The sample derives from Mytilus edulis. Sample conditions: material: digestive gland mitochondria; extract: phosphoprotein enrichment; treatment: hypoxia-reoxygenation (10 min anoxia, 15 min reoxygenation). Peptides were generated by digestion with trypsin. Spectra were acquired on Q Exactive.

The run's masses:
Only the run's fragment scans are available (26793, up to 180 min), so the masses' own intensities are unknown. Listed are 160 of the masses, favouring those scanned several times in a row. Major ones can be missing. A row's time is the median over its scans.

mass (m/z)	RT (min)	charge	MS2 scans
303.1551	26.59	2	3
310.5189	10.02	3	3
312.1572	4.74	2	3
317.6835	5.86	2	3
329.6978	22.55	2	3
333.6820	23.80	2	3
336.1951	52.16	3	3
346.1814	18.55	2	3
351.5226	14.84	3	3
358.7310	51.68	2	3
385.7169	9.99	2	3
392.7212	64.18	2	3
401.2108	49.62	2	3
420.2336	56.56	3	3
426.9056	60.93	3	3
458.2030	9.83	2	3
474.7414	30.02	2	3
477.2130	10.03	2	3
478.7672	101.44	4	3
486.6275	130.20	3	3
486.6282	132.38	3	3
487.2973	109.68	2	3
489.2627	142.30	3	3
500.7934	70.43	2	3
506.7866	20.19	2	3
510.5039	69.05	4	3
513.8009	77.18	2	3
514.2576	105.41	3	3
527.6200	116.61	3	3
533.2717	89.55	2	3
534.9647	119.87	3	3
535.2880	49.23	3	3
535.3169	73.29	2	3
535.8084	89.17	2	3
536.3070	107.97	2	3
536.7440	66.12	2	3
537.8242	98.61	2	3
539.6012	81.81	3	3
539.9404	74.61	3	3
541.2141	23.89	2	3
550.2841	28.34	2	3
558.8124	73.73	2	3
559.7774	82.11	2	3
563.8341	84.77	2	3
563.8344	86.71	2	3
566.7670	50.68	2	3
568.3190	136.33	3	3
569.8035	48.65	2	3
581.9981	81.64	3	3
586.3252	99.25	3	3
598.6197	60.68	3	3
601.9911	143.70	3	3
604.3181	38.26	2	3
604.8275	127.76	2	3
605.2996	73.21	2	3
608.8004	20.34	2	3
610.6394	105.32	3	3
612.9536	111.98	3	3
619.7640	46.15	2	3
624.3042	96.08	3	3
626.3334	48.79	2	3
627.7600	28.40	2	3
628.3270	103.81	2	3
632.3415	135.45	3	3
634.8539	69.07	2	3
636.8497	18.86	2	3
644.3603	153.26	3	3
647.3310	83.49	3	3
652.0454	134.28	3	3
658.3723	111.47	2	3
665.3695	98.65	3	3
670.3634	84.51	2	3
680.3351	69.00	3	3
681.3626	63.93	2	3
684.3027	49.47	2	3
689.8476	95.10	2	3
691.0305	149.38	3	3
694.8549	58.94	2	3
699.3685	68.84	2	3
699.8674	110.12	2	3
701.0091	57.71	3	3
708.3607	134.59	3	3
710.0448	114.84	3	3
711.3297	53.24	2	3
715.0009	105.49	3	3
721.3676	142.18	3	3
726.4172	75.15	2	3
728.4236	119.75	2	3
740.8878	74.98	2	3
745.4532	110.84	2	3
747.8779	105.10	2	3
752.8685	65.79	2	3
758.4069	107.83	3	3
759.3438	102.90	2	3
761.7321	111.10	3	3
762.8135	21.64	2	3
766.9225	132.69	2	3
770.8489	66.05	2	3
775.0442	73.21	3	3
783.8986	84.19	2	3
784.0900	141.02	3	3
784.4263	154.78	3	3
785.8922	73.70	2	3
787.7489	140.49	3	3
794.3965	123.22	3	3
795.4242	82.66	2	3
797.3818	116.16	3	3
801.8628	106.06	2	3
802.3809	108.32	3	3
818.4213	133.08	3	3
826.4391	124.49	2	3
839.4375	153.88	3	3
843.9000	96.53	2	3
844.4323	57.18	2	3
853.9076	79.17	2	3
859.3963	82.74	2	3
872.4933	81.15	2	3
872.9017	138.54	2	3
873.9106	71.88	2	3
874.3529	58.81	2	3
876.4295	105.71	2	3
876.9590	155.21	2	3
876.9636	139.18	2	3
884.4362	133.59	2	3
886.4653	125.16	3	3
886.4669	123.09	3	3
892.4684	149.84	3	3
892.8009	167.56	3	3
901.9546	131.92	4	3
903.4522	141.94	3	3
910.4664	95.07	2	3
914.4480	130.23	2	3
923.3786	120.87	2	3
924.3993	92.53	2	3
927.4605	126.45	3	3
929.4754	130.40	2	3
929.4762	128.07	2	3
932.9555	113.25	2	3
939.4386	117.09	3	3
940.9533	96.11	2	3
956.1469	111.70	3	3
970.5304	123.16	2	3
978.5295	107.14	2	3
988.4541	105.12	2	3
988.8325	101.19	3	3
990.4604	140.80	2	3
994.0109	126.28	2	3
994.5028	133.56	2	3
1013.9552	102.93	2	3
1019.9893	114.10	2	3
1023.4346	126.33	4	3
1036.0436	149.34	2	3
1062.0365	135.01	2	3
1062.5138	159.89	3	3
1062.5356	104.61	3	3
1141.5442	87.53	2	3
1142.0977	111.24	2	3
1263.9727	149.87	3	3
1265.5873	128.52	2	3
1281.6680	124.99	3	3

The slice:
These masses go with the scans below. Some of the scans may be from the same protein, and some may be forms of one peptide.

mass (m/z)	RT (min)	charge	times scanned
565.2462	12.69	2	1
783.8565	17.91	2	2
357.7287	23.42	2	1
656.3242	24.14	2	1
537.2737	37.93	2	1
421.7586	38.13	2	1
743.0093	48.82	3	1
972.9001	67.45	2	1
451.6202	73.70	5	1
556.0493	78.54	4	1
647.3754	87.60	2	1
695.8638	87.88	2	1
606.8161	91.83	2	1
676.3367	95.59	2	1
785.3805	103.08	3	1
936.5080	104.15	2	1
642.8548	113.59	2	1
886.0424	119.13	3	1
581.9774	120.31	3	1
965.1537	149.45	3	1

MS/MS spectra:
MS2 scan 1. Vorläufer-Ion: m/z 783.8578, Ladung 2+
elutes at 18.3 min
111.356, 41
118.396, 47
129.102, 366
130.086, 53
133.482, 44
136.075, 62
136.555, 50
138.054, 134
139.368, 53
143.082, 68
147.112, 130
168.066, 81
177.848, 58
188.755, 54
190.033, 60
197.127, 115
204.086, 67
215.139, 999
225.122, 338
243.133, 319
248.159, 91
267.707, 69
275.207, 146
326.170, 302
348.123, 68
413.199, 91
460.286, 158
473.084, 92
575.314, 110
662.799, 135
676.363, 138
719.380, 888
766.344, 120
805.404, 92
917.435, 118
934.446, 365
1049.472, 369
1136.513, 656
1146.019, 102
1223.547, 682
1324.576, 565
Matched peaks: 215.139 -> a2; 1223.547 -> y11; 1136.513 -> y10; 1324.576 -> y12; 1049.472 -> y9; 129.102 -> y1-H2O; 934.446 -> y8; 225.122 -> b2-H2O; 243.133 -> b2; 326.170 -> b3-H2O; 460.286 -> y4; 275.207 -> y2; 676.363 -> y6; 662.799 -> y12^2; 147.112 -> y1; 575.314 -> y5; 805.404 -> y7; 413.199 -> b4-H2O; 130.086 -> y1-NH3
Candidate sequences:
- ELTSSDEETDNAKK	0.99
Protein: Disco-interacting protein 2 homolog B,Disco-interacting protein 2 homolog C,Disco-interacting protein 2 homolog A,Disco-interacting protein 2,Disco-interacting protein 2 homolog B-A (MEDL_26089, A0A8S3RZ38)

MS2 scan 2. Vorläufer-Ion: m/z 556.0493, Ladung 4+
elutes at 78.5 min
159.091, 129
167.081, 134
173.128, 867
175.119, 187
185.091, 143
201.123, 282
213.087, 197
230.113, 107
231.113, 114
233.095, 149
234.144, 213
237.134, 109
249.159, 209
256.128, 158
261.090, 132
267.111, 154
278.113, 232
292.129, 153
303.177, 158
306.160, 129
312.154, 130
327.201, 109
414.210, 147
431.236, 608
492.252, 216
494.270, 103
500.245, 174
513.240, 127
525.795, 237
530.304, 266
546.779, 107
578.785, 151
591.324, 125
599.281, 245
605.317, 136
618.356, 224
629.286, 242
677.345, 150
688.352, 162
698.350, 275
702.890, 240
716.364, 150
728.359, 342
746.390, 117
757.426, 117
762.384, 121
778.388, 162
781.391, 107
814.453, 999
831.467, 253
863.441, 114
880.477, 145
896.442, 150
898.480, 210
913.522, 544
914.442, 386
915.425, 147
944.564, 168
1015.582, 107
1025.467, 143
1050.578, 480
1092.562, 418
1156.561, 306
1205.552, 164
Matched peaks: 814.453 -> y8; 431.236 -> y4; 913.522 -> y9; 1050.578 -> y10; 698.350 -> b6-H2O; 530.304 -> y5; 599.281 -> b5-H2O; 702.890 -> y14^2; 525.795 -> y10^2; 175.119 -> y1; 256.128 -> internal-PSA; 303.177 -> y3; 896.442 -> b8-H2O; 716.364 -> b6; 414.210 -> y4-NH3; 312.154 -> internal-PDV; 591.324 -> internal-PSAVHV; 757.426 -> y7; 327.201 -> internal-NIV; 781.391 -> b15-NH3^2
Candidate sequences:
- EFKPDVTPSAVHVGNIVQGAR	0.99
Protein: Disco-interacting protein 2 homolog B,Disco-interacting protein 2 homolog C,Disco-interacting protein 2 homolog A,Disco-interacting protein 2,Disco-interacting protein 2 homolog B-A (MEDL_26089, A0A8S3RZ38)

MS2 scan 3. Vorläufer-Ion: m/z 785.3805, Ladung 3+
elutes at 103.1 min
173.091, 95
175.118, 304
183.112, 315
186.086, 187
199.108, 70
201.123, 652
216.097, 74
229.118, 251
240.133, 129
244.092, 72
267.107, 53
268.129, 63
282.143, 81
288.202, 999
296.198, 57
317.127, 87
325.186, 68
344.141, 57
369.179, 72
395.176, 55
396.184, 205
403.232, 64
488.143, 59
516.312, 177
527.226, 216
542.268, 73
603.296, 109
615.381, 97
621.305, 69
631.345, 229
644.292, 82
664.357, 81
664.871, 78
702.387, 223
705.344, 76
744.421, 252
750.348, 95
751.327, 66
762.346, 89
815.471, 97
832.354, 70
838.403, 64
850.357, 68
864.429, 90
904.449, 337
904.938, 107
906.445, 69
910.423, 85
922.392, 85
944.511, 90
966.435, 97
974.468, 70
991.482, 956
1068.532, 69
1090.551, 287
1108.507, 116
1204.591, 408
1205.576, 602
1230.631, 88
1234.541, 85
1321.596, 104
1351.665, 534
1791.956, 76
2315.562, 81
Matched peaks: 288.202 -> y2; 991.482 -> y8; 201.123 -> a2; 1351.665 -> y11; 1204.591 -> y10; 904.449 -> y7; 175.118 -> y1; 1090.551 -> y9; 744.421 -> y6; 229.118 -> b2; 527.226 -> b5-H2O; 396.184 -> b4-H2O; 186.086 -> internal-AN; 516.312 -> y4; 904.938 -> y15^2; 615.381 -> y5; 317.127 -> internal-ANM; 282.143 -> b3-H2O; 974.468 -> y8-NH3; 403.232 -> y3
Candidate sequences:
- EVANMAEEKFNVSC[+57.0215]EVIDLR selected as M+1	0.99
Protein: 3-methyl-2-oxobutanoate dehydrogenase (2-methylpropanoyl-transferring) (MEDL_32571, A0A8S3SDW7)

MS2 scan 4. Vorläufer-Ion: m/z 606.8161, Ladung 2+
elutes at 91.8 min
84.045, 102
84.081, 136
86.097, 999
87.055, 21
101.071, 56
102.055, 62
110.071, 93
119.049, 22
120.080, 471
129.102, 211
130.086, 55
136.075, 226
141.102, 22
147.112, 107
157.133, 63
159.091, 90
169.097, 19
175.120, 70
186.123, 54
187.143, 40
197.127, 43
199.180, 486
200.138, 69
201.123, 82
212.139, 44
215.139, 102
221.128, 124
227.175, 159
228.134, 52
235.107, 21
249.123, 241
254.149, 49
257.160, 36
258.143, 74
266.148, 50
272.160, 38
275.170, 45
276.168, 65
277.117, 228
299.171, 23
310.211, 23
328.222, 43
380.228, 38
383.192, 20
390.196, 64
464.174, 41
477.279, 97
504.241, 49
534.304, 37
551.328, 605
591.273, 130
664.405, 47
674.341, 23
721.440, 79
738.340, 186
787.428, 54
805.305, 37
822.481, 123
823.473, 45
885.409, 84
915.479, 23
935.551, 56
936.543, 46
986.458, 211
Matched peaks: 86.097 -> Imm-L/I; 199.180 -> a2; 120.080 -> Imm-F; 249.123 -> internal-TF; 129.102 -> y1-H2O; 986.458 -> y8; 738.340 -> y6; 227.175 -> b2; 84.081 -> Imm-K-NH3; 591.273 -> y5; 221.128 -> internal-TF-CO; 147.112 -> y1; 215.139 -> internal-IT; 84.045 -> Imm-Q-NH3; 885.409 -> y7; 258.143 -> y2-NH3; 390.196 -> y3; 101.071 -> Imm-Q; 130.086 -> y1-NH3; 504.241 -> y4; 275.170 -> y2; 197.127 -> internal-IT-H2O; 328.222 -> b3; 464.174 -> internal-FSND; 187.143 -> internal-IT-CO; 257.160 -> y2-H2O; 310.211 -> b3-H2O; 87.055 -> Imm-N; 235.107 -> internal-FS
Candidate sequences:
- LITFFSNDQK	0.99
Protein: Transmembrane protein 186 (MEDL_3228, A0A8S3PZ74)

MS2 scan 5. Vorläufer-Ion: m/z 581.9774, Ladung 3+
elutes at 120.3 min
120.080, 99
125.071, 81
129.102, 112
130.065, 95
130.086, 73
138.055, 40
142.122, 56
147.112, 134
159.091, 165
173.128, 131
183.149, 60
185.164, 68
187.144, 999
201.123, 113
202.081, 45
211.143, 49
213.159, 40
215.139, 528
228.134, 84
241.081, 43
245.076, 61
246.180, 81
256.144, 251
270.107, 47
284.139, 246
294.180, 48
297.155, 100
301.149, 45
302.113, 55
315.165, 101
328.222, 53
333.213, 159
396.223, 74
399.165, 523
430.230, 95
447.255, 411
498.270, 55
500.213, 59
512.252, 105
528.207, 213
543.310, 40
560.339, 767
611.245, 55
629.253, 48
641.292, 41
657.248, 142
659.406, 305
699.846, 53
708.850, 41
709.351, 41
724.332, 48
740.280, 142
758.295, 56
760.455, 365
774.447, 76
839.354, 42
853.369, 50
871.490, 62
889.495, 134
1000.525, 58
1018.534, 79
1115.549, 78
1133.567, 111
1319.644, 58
Matched peaks: 187.144 -> a2; 560.339 -> y5; 215.139 -> b2; 399.165 -> internal-PWD; 447.255 -> y4; 760.455 -> y7; 659.406 -> y6; 256.144 -> internal-PW-CO; 284.139 -> internal-PW; 528.207 -> internal-PWDE; 159.091 -> Imm-W; 333.213 -> y3; 657.248 -> internal-PWDEE; 147.112 -> y1; 889.495 -> y8; 173.128 -> internal-TV-CO; 201.123 -> internal-TV; 129.102 -> y1-H2O; 1133.567 -> y10; 512.252 -> internal-LPWD; 315.165 -> internal-INS; 297.155 -> internal-INS-H2O; 430.230 -> y4-NH3; 228.134 -> internal-IN; 246.180 -> y2; 1018.534 -> y9; 1115.549 -> y10-H2O; 130.086 -> y1-NH3; 185.164 -> internal-VI-CO; 871.490 -> y8-H2O; 245.076 -> internal-DE; 183.149 -> internal-LP-CO; 1000.525 -> y9-H2O; 1319.644 -> y11; 758.295 -> internal-PWDEET; 302.113 -> internal-WD; 699.846 -> y12-H2O^2; 328.222 -> b3; 211.143 -> internal-LP; 202.081 -> internal-NS; 301.149 -> internal-NSV; 709.351 -> y12^2 iso1; 708.850 -> y12^2; 213.159 -> internal-VI; 543.310 -> y5-NH3
Candidate sequences:
- TILPWDEETVINSVK	0.99
Protein: 3-methyl-2-oxobutanoate dehydrogenase (2-methylpropanoyl-transferring) (MEDL_32571, A0A8S3SDW7)

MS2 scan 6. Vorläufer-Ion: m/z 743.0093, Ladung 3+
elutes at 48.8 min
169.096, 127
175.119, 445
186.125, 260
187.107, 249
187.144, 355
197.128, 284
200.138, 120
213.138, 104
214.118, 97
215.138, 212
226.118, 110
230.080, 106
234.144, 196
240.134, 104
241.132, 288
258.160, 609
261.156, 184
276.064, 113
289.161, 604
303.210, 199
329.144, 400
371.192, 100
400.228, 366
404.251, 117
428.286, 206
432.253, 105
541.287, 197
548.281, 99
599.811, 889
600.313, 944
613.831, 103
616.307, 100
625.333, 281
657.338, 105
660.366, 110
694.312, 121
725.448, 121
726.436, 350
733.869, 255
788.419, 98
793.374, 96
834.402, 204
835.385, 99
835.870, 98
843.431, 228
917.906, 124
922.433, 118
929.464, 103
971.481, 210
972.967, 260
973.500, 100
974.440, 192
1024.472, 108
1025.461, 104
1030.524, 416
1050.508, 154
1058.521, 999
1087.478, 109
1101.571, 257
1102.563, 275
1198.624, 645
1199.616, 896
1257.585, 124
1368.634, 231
Matched peaks: none made
Candidate sequences: unidentified

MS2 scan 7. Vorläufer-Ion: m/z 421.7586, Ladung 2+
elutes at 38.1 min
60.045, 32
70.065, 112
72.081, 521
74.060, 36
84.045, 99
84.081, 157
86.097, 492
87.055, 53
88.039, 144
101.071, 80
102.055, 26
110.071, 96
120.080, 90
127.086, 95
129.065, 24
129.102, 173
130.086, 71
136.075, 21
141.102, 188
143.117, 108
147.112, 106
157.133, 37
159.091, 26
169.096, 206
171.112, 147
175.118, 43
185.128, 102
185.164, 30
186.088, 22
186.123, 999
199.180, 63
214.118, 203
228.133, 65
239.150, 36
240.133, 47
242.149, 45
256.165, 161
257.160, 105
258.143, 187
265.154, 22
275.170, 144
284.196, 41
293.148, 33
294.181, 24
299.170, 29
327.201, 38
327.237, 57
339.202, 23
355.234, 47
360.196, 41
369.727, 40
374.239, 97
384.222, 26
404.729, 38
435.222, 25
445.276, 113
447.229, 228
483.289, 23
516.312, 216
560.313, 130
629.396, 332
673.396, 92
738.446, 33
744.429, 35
Matched peaks: 186.123 -> a2; 72.081 -> Imm-V; 86.097 -> Imm-L/I; 629.396 -> y6; 516.312 -> y5; 214.118 -> b2; 258.143 -> y2-NH3; 129.102 -> y1-H2O; 256.165 -> internal-LAA; 84.081 -> Imm-K-NH3; 171.112 -> internal-AV; 275.170 -> y2; 445.276 -> y4; 143.117 -> internal-AV-CO; 147.112 -> y1; 257.160 -> y2-H2O; 185.128 -> internal-LA; 84.045 -> Imm-Q-NH3; 374.239 -> y3; 101.071 -> Imm-Q; 130.086 -> y1-NH3; 228.133 -> internal-VQ; 87.055 -> a1; 355.234 -> internal-VLAA; 242.149 -> internal-AAV; 284.196 -> internal-VLA; 327.201 -> b3; 157.133 -> internal-LA-CO; 299.170 -> internal-AVQ
Candidate sequences:
- NVLAAVQK	0.99
Protein: Reticulon-like protein (MEDL_61993, A0A8S3UVX9)

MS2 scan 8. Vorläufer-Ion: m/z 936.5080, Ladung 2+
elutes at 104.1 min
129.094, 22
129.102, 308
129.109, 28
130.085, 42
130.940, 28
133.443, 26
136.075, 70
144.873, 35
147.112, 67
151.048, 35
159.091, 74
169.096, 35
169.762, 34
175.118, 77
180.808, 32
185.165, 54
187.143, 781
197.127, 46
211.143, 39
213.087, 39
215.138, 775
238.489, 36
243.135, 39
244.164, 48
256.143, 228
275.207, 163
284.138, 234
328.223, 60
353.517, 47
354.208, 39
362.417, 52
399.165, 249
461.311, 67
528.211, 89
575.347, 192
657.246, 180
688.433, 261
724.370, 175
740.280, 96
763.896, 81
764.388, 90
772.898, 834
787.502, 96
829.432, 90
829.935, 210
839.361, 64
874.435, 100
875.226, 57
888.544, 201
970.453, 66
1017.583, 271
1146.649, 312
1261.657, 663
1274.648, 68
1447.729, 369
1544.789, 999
Relative to scan 5, this peptide measures about 128.09 Da heavier. Recurring here: that scan's b2, b3 and y1. Shifted by that mass: that scan's y3 to 461.311 (y4 here), y4 to 575.347 (y5 here), y5 to 688.433 (y6 here), y6 to 787.502 (y7 here), y7 to 888.544 (y8 here).
Matched peaks: 1544.789 -> y13; 772.898 -> y13^2; 187.143 -> a2; 215.138 -> b2; 1261.657 -> y11; 1447.729 -> y12; 129.102 -> y1-H2O; 1017.583 -> y9; 688.433 -> y6; 399.165 -> internal-PWD; 284.138 -> internal-PW; 256.143 -> internal-PW-CO; 888.544 -> y8; 575.347 -> y5; 657.246 -> internal-PWDEE; 724.370 -> y12^2; 275.207 -> y2; 787.502 -> y7; 829.432 -> y14^2; 764.388 -> y13-NH3^2; 763.896 -> y13-H2O^2; 159.091 -> Imm-W; 461.311 -> y4; 147.112 -> y1; 328.223 -> b3; 197.127 -> b2-H2O; 130.085 -> y1-NH3; 211.143 -> internal-LP
Candidate sequences:
- TILPWDEETVINSVKK	0.99
Protein: 3-methyl-2-oxobutanoate dehydrogenase (2-methylpropanoyl-transferring) (MEDL_32571, A0A8S3SDW7)

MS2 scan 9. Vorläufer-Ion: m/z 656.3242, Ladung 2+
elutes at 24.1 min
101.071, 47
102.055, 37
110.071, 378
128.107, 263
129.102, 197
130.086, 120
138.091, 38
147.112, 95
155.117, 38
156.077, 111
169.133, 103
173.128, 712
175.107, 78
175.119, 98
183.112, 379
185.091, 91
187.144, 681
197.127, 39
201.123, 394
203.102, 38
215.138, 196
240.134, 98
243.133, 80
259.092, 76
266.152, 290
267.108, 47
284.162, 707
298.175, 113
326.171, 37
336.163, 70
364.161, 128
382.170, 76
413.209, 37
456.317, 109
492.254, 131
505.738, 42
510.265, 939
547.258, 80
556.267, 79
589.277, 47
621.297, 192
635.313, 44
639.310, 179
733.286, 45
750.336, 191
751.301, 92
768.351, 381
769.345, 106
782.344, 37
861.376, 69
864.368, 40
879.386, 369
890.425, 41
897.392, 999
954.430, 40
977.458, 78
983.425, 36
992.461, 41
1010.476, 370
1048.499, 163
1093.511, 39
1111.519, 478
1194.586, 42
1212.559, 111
Matched peaks: 897.392 -> y7; 510.265 -> y4; 173.128 -> a2; 284.162 -> b3-H2O; 187.144 -> internal-TI-CO; 1111.519 -> y9; 201.123 -> b2; 768.351 -> y6; 183.112 -> b2-H2O; 110.071 -> Imm-H; 1010.476 -> y8; 879.386 -> y7-H2O; 129.102 -> y1-H2O; 215.138 -> internal-TI; 621.297 -> y5-H2O; 750.336 -> y6-H2O; 639.310 -> y5; 492.254 -> y4-H2O; 364.161 -> internal-PEH; 130.086 -> y1-NH3; 1212.559 -> y10; 147.112 -> y1; 185.091 -> internal-TT-H2O; 547.258 -> y9-H2O^2; 243.133 -> internal-IE; 556.267 -> y9^2; 175.107 -> internal-TT-CO; 259.092 -> internal-EE; 267.108 -> internal-EH; 505.738 -> y8^2; 992.461 -> y8-H2O; 197.127 -> internal-TI-H2O; 1093.511 -> y9-H2O; 203.102 -> internal-TT; 413.209 -> y3; 102.055 -> Imm-E
Candidate sequences:
- VTTIEEEPEHK	0.99
Protein: Reticulon-like protein (MEDL_61993, A0A8S3UVX9)

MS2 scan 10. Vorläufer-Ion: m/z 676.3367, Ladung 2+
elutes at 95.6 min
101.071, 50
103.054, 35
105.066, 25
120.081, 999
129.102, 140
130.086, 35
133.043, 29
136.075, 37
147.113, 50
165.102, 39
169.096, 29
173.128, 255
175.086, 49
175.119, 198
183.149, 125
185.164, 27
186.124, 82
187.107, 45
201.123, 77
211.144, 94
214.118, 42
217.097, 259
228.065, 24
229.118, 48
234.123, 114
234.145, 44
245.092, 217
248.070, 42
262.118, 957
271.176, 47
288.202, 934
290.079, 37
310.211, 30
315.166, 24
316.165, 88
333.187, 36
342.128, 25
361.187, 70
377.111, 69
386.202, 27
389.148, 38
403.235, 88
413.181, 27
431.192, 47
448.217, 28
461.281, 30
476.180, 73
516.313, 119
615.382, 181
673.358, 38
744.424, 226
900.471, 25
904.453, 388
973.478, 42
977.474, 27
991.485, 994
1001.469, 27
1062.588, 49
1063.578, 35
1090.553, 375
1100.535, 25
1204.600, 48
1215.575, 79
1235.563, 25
Matched peaks: 120.081 -> Imm-F; 991.485 -> y8; 262.118 -> b2; 288.202 -> y2; 904.453 -> y7; 1090.553 -> y9; 744.424 -> y6; 245.092 -> b2-NH3; 175.119 -> y1; 615.382 -> y5; 516.313 -> y4; 234.123 -> a2; 186.124 -> internal-NV-CO; 201.123 -> internal-EV-CO; 476.180 -> internal-VSC[+57.0215]E; 361.187 -> b3; 377.111 -> internal-SC[+57.0215]E; 1204.600 -> y10; 229.118 -> internal-EV; 431.192 -> b4-NH3; 271.176 -> y2-NH3; 187.107 -> internal-VS; 973.478 -> y8-H2O; 248.070 -> internal-SC[+57.0215]; 214.118 -> internal-NV; 389.148 -> internal-C[+57.0215]EV; 290.079 -> internal-C[+57.0215]E; 169.096 -> internal-VS-H2O; 133.043 -> Imm-C(cam); 448.217 -> b4; 386.202 -> y3-NH3
Candidate sequences:
- FNVSC[+57.0215]EVIDLR	0.99
Protein: 3-methyl-2-oxobutanoate dehydrogenase (2-methylpropanoyl-transferring) (MEDL_32571, A0A8S3SDW7)

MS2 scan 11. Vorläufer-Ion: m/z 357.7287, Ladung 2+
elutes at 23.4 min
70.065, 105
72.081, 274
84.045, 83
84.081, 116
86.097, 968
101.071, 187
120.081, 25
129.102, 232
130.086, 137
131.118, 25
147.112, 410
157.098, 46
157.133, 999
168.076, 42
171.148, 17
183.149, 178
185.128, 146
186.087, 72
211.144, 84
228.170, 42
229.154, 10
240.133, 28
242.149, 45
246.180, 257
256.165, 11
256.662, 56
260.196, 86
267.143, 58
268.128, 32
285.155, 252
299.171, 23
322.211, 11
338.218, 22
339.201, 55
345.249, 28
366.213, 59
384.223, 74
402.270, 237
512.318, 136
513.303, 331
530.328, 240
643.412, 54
Matched peaks: 157.133 -> a2; 86.097 -> Imm-L/I; 147.112 -> y1; 513.303 -> y5-NH3; 72.081 -> Imm-V; 246.180 -> y2; 285.155 -> internal-QGV; 530.328 -> y5; 402.270 -> y4; 129.102 -> y1-H2O; 101.071 -> Imm-Q; 185.128 -> b2; 130.086 -> y1-NH3; 84.081 -> Imm-K-NH3; 84.045 -> Imm-Q-NH3; 384.223 -> internal-QGVV; 186.087 -> internal-QG; 643.412 -> y6; 157.098 -> internal-GV; 242.149 -> internal-LQ; 228.170 -> y2-H2O; 345.249 -> y3; 299.171 -> internal-LQG; 256.165 -> internal-GVV; 322.211 -> y6^2; 229.154 -> y2-NH3
Candidate sequences:
- ALQGVVK	0.99
Protein: PDIA6 (MEDL_3784, A0A8S3Q0E7)

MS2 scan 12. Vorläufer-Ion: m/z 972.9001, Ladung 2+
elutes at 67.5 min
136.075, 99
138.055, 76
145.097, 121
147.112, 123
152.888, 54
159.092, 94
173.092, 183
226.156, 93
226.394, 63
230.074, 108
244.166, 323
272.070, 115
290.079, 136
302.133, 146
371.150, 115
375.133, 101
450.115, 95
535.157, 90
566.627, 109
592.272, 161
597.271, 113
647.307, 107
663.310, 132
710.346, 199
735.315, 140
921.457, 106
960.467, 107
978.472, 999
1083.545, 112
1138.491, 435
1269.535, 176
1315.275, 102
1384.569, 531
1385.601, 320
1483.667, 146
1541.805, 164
Matched peaks: 978.472 -> y9; 1384.569 -> y12; 1138.491 -> y10; 244.166 -> y2; 173.092 -> b2; 1269.535 -> y11; 302.133 -> b3; 290.079 -> internal-EC[+57.0215]; 147.112 -> y1; 145.097 -> a2; 272.070 -> internal-EC[+57.0215]-H2O; 647.307 -> y6; 960.467 -> y9-H2O; 375.133 -> internal-C[+57.0215]VD; 136.075 -> Imm-Y; 226.156 -> y2-H2O
Candidate sequences:
- TAEC[+57.0215]VDMC[+57.0215]PAYC[+57.0215]AATPK	0.99
Protein: Tyrosine-protein kinase receptor (MEDL_51468, A0A8S3TYS2)

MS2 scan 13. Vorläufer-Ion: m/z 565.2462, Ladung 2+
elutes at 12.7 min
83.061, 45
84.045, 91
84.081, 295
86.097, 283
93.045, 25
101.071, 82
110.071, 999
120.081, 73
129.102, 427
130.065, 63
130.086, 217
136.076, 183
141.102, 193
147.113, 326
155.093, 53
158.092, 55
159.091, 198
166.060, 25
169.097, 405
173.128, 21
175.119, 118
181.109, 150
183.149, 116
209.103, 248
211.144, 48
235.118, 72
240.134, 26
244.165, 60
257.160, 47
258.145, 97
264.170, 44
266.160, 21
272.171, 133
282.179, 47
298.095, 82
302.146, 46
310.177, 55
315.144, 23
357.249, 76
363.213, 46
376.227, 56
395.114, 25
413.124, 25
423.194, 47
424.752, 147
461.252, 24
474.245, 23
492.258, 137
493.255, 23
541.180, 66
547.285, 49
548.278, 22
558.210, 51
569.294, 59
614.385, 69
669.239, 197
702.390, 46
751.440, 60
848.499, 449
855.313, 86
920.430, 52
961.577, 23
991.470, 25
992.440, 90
Matched peaks: 110.071 -> Imm-H; 129.102 -> y1-H2O; 147.113 -> y1; 84.081 -> Imm-K-NH3; 130.086 -> y1-NH3; 159.091 -> Imm-W; 669.239 -> b5; 258.145 -> y2-NH3; 84.045 -> Imm-Q-NH3; 992.440 -> y7; 855.313 -> b6; 101.071 -> Imm-Q; 298.095 -> b2; 541.180 -> b4; 257.160 -> y2-H2O; 413.124 -> b3; 395.114 -> b3-H2O; 461.252 -> y3
Candidate sequences:
- HC[+57.0215]DQQWQK	0.99
Protein: CDK5 regulatory subunit-associated protein 3 (MEDL_15814, A0A8S3QWQ3)

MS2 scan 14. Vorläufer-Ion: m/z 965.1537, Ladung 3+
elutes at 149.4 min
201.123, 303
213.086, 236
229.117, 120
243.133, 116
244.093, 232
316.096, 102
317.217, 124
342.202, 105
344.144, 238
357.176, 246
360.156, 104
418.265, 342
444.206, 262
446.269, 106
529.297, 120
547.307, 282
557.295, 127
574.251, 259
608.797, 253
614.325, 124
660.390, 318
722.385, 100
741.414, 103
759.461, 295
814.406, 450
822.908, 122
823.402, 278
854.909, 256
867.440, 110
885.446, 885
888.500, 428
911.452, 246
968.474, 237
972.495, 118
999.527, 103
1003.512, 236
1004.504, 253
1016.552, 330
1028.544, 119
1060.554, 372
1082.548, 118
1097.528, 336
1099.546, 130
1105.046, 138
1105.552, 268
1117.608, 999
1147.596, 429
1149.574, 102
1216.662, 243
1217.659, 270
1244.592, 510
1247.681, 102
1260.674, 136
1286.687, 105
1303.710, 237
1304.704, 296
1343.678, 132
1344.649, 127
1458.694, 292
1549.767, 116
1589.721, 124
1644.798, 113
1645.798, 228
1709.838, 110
Matched peaks: none made
Candidate sequences: unassigned
Seems to contain ions of: YLSIHAEAPDFVDMSVTQEVLETGIK, charge 3, m/z 964.82; its peaks: 317.217 -> y3; 418.265 -> y4; 547.307 -> y5; 614.325 -> b5; 660.390 -> y6; 759.461 -> y7; 814.406 -> b7; 885.446 -> b8; 888.500 -> y8; 1097.528 -> b10; 1117.608 -> y10; 1244.592 -> b11; 1303.710 -> y12; 1458.694 -> b13; 1589.721 -> b14

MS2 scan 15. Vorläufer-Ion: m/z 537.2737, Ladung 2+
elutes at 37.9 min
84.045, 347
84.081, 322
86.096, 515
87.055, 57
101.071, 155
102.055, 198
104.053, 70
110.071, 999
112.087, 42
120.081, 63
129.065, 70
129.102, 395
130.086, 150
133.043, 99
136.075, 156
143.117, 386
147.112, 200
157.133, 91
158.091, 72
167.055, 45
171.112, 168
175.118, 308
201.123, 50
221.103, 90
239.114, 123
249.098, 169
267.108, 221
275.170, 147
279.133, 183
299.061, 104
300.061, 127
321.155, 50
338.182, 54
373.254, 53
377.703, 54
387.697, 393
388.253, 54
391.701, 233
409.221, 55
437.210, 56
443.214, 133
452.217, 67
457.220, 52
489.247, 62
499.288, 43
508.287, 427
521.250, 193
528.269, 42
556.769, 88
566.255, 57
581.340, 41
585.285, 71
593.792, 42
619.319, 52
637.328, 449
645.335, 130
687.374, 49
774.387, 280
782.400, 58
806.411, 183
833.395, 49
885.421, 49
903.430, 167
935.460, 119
Matched peaks: 110.071 -> Imm-H; 86.096 -> Imm-L/I; 637.328 -> y5; 508.287 -> y4; 387.697 -> y6^2; 143.117 -> a2; 84.045 -> Imm-E-H2O; 175.118 -> y1; 774.387 -> y6; 267.108 -> internal-EH; 102.055 -> Imm-E; 249.098 -> internal-EH-H2O; 171.112 -> b2; 903.430 -> y7; 136.075 -> Imm-Y; 443.214 -> y7-H2O^2; 239.114 -> internal-EH-CO; 158.091 -> y1-NH3; 452.217 -> y7^2; 566.255 -> b5; 437.210 -> b4; 409.221 -> a4; 338.182 -> y2; 619.319 -> y5-H2O; 321.155 -> y2-NH3; 885.421 -> y7-H2O; 112.087 -> Imm-R-NH3; 528.269 -> parent-H2O^2
Candidate sequences:
- GLEHEGLYR	0.99
Protein: Beta-chimaerin (MEDL_15846, A0A8S3R277)

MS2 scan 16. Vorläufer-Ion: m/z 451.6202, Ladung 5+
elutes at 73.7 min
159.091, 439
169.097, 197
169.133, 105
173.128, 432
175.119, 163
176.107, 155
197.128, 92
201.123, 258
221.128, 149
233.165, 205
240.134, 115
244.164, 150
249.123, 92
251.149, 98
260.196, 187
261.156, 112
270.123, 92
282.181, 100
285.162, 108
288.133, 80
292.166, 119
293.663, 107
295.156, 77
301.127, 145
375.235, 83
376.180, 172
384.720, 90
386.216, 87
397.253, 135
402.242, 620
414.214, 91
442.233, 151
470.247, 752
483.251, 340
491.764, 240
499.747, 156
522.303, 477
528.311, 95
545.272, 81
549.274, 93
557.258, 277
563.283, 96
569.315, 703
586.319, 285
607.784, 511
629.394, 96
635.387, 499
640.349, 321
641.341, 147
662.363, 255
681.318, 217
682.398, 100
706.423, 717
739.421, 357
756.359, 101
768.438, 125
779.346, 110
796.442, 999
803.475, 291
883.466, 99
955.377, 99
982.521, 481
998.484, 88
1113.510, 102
Matched peaks: none made
Candidate sequences: no reliable match

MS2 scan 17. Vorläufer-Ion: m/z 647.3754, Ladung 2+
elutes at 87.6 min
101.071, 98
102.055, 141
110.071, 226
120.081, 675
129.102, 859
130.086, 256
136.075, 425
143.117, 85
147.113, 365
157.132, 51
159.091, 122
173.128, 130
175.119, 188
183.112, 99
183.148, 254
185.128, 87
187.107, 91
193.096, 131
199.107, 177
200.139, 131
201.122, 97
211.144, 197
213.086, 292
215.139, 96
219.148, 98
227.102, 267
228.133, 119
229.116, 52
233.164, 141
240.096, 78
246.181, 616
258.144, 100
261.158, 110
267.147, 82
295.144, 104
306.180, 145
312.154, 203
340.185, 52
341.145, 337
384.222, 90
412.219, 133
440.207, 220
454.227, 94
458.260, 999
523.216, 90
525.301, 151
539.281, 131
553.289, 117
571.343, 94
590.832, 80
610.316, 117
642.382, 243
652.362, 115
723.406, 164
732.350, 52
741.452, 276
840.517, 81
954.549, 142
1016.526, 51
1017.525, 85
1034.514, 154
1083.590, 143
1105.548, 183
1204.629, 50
Matched peaks: 458.260 -> y4; 129.102 -> y1-H2O; 246.181 -> y2; 147.113 -> y1; 341.145 -> internal-PEN; 741.452 -> y7; 130.086 -> y1-NH3; 183.148 -> a2; 642.382 -> y6; 312.154 -> internal-PDV; 211.144 -> b2; 723.406 -> b7; 525.301 -> a5; 1083.590 -> y10; 954.549 -> y9; 102.055 -> Imm-E; 539.281 -> internal-PENVV; 553.289 -> b5; 610.316 -> internal-PENVVA; 652.362 -> b6; 454.227 -> b4; 571.343 -> y5; 384.222 -> internal-NVVA; 840.517 -> y8; 590.832 -> y11^2; 340.185 -> b3
Candidate sequences:
- LPENVVAIPDVK	0.99
Protein: Glycerol-3-phosphate dehydrogenase [NAD(+)] (MEDL_36091, A0A8S3SWJ7)

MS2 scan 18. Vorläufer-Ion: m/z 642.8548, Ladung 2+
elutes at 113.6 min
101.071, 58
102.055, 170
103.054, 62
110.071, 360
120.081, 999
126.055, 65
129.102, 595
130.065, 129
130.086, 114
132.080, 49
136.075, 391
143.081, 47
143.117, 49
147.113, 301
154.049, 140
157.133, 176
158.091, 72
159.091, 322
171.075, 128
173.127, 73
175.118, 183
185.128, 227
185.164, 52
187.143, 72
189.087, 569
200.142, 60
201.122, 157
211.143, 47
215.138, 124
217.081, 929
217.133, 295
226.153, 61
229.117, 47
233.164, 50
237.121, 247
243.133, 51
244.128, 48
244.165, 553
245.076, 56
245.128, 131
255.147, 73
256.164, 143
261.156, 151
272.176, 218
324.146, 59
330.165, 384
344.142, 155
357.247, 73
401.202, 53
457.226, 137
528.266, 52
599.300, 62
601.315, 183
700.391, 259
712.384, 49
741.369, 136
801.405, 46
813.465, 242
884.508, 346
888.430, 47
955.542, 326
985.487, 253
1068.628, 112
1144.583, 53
Matched peaks: 217.081 -> b2; 129.102 -> y1-H2O; 189.087 -> a2; 244.165 -> y2; 330.165 -> b3; 884.508 -> y8; 955.542 -> y9; 147.113 -> y1; 700.391 -> y6; 813.465 -> y7; 601.315 -> y5; 102.055 -> Imm-E; 344.142 -> internal-VED; 256.164 -> internal-LAA; 457.226 -> internal-LVED; 130.086 -> y1-NH3; 1068.628 -> y10; 357.247 -> y3; 226.153 -> y2-H2O; 401.202 -> b4
Candidate sequences:
- SELAALVEDLPK	0.99
Protein: CDK5 regulatory subunit-associated protein 3 (MEDL_15814, A0A8S3QWQ3)

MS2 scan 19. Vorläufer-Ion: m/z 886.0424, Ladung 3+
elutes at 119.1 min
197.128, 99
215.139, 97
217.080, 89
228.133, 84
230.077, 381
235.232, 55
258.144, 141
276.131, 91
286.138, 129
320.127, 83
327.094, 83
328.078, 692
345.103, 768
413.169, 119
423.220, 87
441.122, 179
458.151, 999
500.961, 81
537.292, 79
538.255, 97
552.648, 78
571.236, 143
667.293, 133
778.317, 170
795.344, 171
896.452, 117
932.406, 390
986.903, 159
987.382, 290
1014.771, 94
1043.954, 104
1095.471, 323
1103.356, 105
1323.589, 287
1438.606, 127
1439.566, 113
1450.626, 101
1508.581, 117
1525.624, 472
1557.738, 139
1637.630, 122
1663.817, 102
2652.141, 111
Matched peaks: 458.151 -> b4; 345.103 -> internal-DND; 1525.624 -> y12; 932.406 -> y7; 230.077 -> internal-DN; 1095.471 -> y8; 441.122 -> b4-NH3; 795.344 -> y6; 778.317 -> y6-NH3; 986.903 -> y16^2; 571.236 -> b5; 258.144 -> y2-H2O; 667.293 -> y5; 286.138 -> internal-LGD; 1438.606 -> y11; 1508.581 -> y12-NH3; 538.255 -> y4; 423.220 -> y3; 320.127 -> internal-GDF
Candidate sequences:
- [+42.0106]-ADNDLLGDFQSDNNYHQEDFEK	0.99
Protein: Reticulon-like protein (MEDL_61993, A0A8S3UVX9)

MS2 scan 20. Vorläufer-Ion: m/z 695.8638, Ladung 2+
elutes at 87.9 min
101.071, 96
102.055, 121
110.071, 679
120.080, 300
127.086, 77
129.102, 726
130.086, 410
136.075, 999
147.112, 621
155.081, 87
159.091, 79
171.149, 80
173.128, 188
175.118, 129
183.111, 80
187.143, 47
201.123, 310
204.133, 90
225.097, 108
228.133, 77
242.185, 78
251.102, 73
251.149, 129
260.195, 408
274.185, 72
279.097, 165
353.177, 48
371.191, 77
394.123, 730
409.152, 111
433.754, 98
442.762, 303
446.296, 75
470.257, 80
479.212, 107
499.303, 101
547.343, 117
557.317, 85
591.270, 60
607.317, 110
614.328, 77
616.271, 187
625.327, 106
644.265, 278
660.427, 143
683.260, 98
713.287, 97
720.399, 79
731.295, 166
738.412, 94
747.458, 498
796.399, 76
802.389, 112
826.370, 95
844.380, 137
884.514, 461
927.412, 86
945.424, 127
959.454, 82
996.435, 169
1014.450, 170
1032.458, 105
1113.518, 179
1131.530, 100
Matched peaks: 136.075 -> Imm-Y; 394.123 -> b3; 129.102 -> y1-H2O; 110.071 -> Imm-H; 147.112 -> y1; 747.458 -> y7; 884.514 -> y8; 130.086 -> y1-NH3; 260.195 -> y2; 201.123 -> internal-SL; 442.762 -> y8^2; 644.265 -> b5; 173.128 -> internal-SL-CO; 616.271 -> a5; 1113.518 -> b10-H2O; 1014.450 -> b9-H2O; 731.295 -> b6; 279.097 -> b2; 660.427 -> y6; 844.380 -> b7; 251.149 -> internal-IH; 945.424 -> b8; 547.343 -> y5; 225.097 -> internal-HS; 1032.458 -> b9; 499.303 -> y9^2; 1131.530 -> b10; 433.754 -> y8-H2O^2; 713.287 -> b6-H2O; 826.370 -> b7-H2O; 927.412 -> b8-H2O; 183.111 -> internal-SL-H2O; 242.185 -> y2-H2O; 614.328 -> y11^2; 446.296 -> y4; 251.102 -> a2
Candidate sequences:
- YDDIHSLTSVLK	0.99
Protein: Beta-chimaerin (MEDL_15846, A0A8S3R277)

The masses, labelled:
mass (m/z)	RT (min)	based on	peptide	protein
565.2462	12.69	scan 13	HC[+57.0215]DQQWQK	CDK5 regulatory subunit-associated protein 3 (A0A8S3QWQ3)
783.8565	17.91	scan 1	ELTSSDEETDNAKK	Disco-interacting protein 2 homolog B,Disco-interacting protein 2 homolog C,Disco-interacting protein 2 homolog A,Disco-interacting protein 2,Disco-interacting protein 2 homolog B-A (A0A8S3RZ38)
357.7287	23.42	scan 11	ALQGVVK	PDIA6 (A0A8S3Q0E7)
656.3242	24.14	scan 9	VTTIEEEPEHK	Reticulon-like protein (A0A8S3UVX9)
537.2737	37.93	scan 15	GLEHEGLYR	Beta-chimaerin (A0A8S3R277)
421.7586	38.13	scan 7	NVLAAVQK	Reticulon-like protein (A0A8S3UVX9)
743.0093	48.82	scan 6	unknown	-
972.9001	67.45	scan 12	TAEC[+57.0215]VDMC[+57.0215]PAYC[+57.0215]AATPK	Tyrosine-protein kinase receptor (A0A8S3TYS2)
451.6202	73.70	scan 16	unknown	-
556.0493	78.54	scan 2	EFKPDVTPSAVHVGNIVQGAR	Disco-interacting protein 2 homolog B,Disco-interacting protein 2 homolog C,Disco-interacting protein 2 homolog A,Disco-interacting protein 2,Disco-interacting protein 2 homolog B-A (A0A8S3RZ38)
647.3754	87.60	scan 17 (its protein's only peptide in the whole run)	LPENVVAIPDVK	Glycerol-3-phosphate dehydrogenase [NAD(+)] (A0A8S3SWJ7) (rests on one peptide)
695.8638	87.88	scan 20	YDDIHSLTSVLK	Beta-chimaerin (A0A8S3R277)
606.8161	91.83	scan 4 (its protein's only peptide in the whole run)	LITFFSNDQK	Transmembrane protein 186 (A0A8S3PZ74) (rests on one peptide)
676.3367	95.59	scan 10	FNVSC[+57.0215]EVIDLR	3-methyl-2-oxobutanoate dehydrogenase (2-methylpropanoyl-transferring) (A0A8S3SDW7)
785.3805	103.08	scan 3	EVANMAEEKFNVSC[+57.0215]EVIDLR selected as M+1	3-methyl-2-oxobutanoate dehydrogenase (2-methylpropanoyl-transferring) (A0A8S3SDW7)
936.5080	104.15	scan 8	TILPWDEETVINSVKK	3-methyl-2-oxobutanoate dehydrogenase (2-methylpropanoyl-transferring) (A0A8S3SDW7)
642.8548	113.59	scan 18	SELAALVEDLPK	CDK5 regulatory subunit-associated protein 3 (A0A8S3QWQ3)
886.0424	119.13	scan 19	[+42.0106]-ADNDLLGDFQSDNNYHQEDFEK	Reticulon-like protein (A0A8S3UVX9)
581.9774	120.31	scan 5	TILPWDEETVINSVK	3-methyl-2-oxobutanoate dehydrogenase (2-methylpropanoyl-transferring) (A0A8S3SDW7)
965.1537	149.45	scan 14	unknown	-

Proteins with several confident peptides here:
- Scans 1 and 2: 2 peptides of Disco-interacting protein 2 homolog B,Disco-interacting protein 2 homolog C,Disco-interacting protein 2 homolog A,Disco-interacting protein 2,Disco-interacting protein 2 homolog B-A (MEDL_26089, A0A8S3RZ38). These scans cover residues 842-862 and 870-883 of its 1490 residues.
- Scans 3, 5, 8 and 10: 4 peptides of 3-methyl-2-oxobutanoate dehydrogenase (2-methylpropanoyl-transferring) (MEDL_32571, A0A8S3SDW7). These scans cover residues 241-276 of its 348 residues.
- Scans 7, 9 and 19: 3 peptides of Reticulon-like protein (MEDL_61993, A0A8S3UVX9). These scans cover residues 2-23, 150-160 and 216-223 of its 301 residues.
- Scans 13 and 18: 2 peptides of CDK5 regulatory subunit-associated protein 3 (MEDL_15814, A0A8S3QWQ3). These scans cover residues 30-37 and 182-193 of its 521 residues.
- Scans 15 and 20: 2 peptides of Beta-chimaerin (MEDL_15846, A0A8S3R277). These scans cover residues 319-327 and 356-367 of its 502 residues.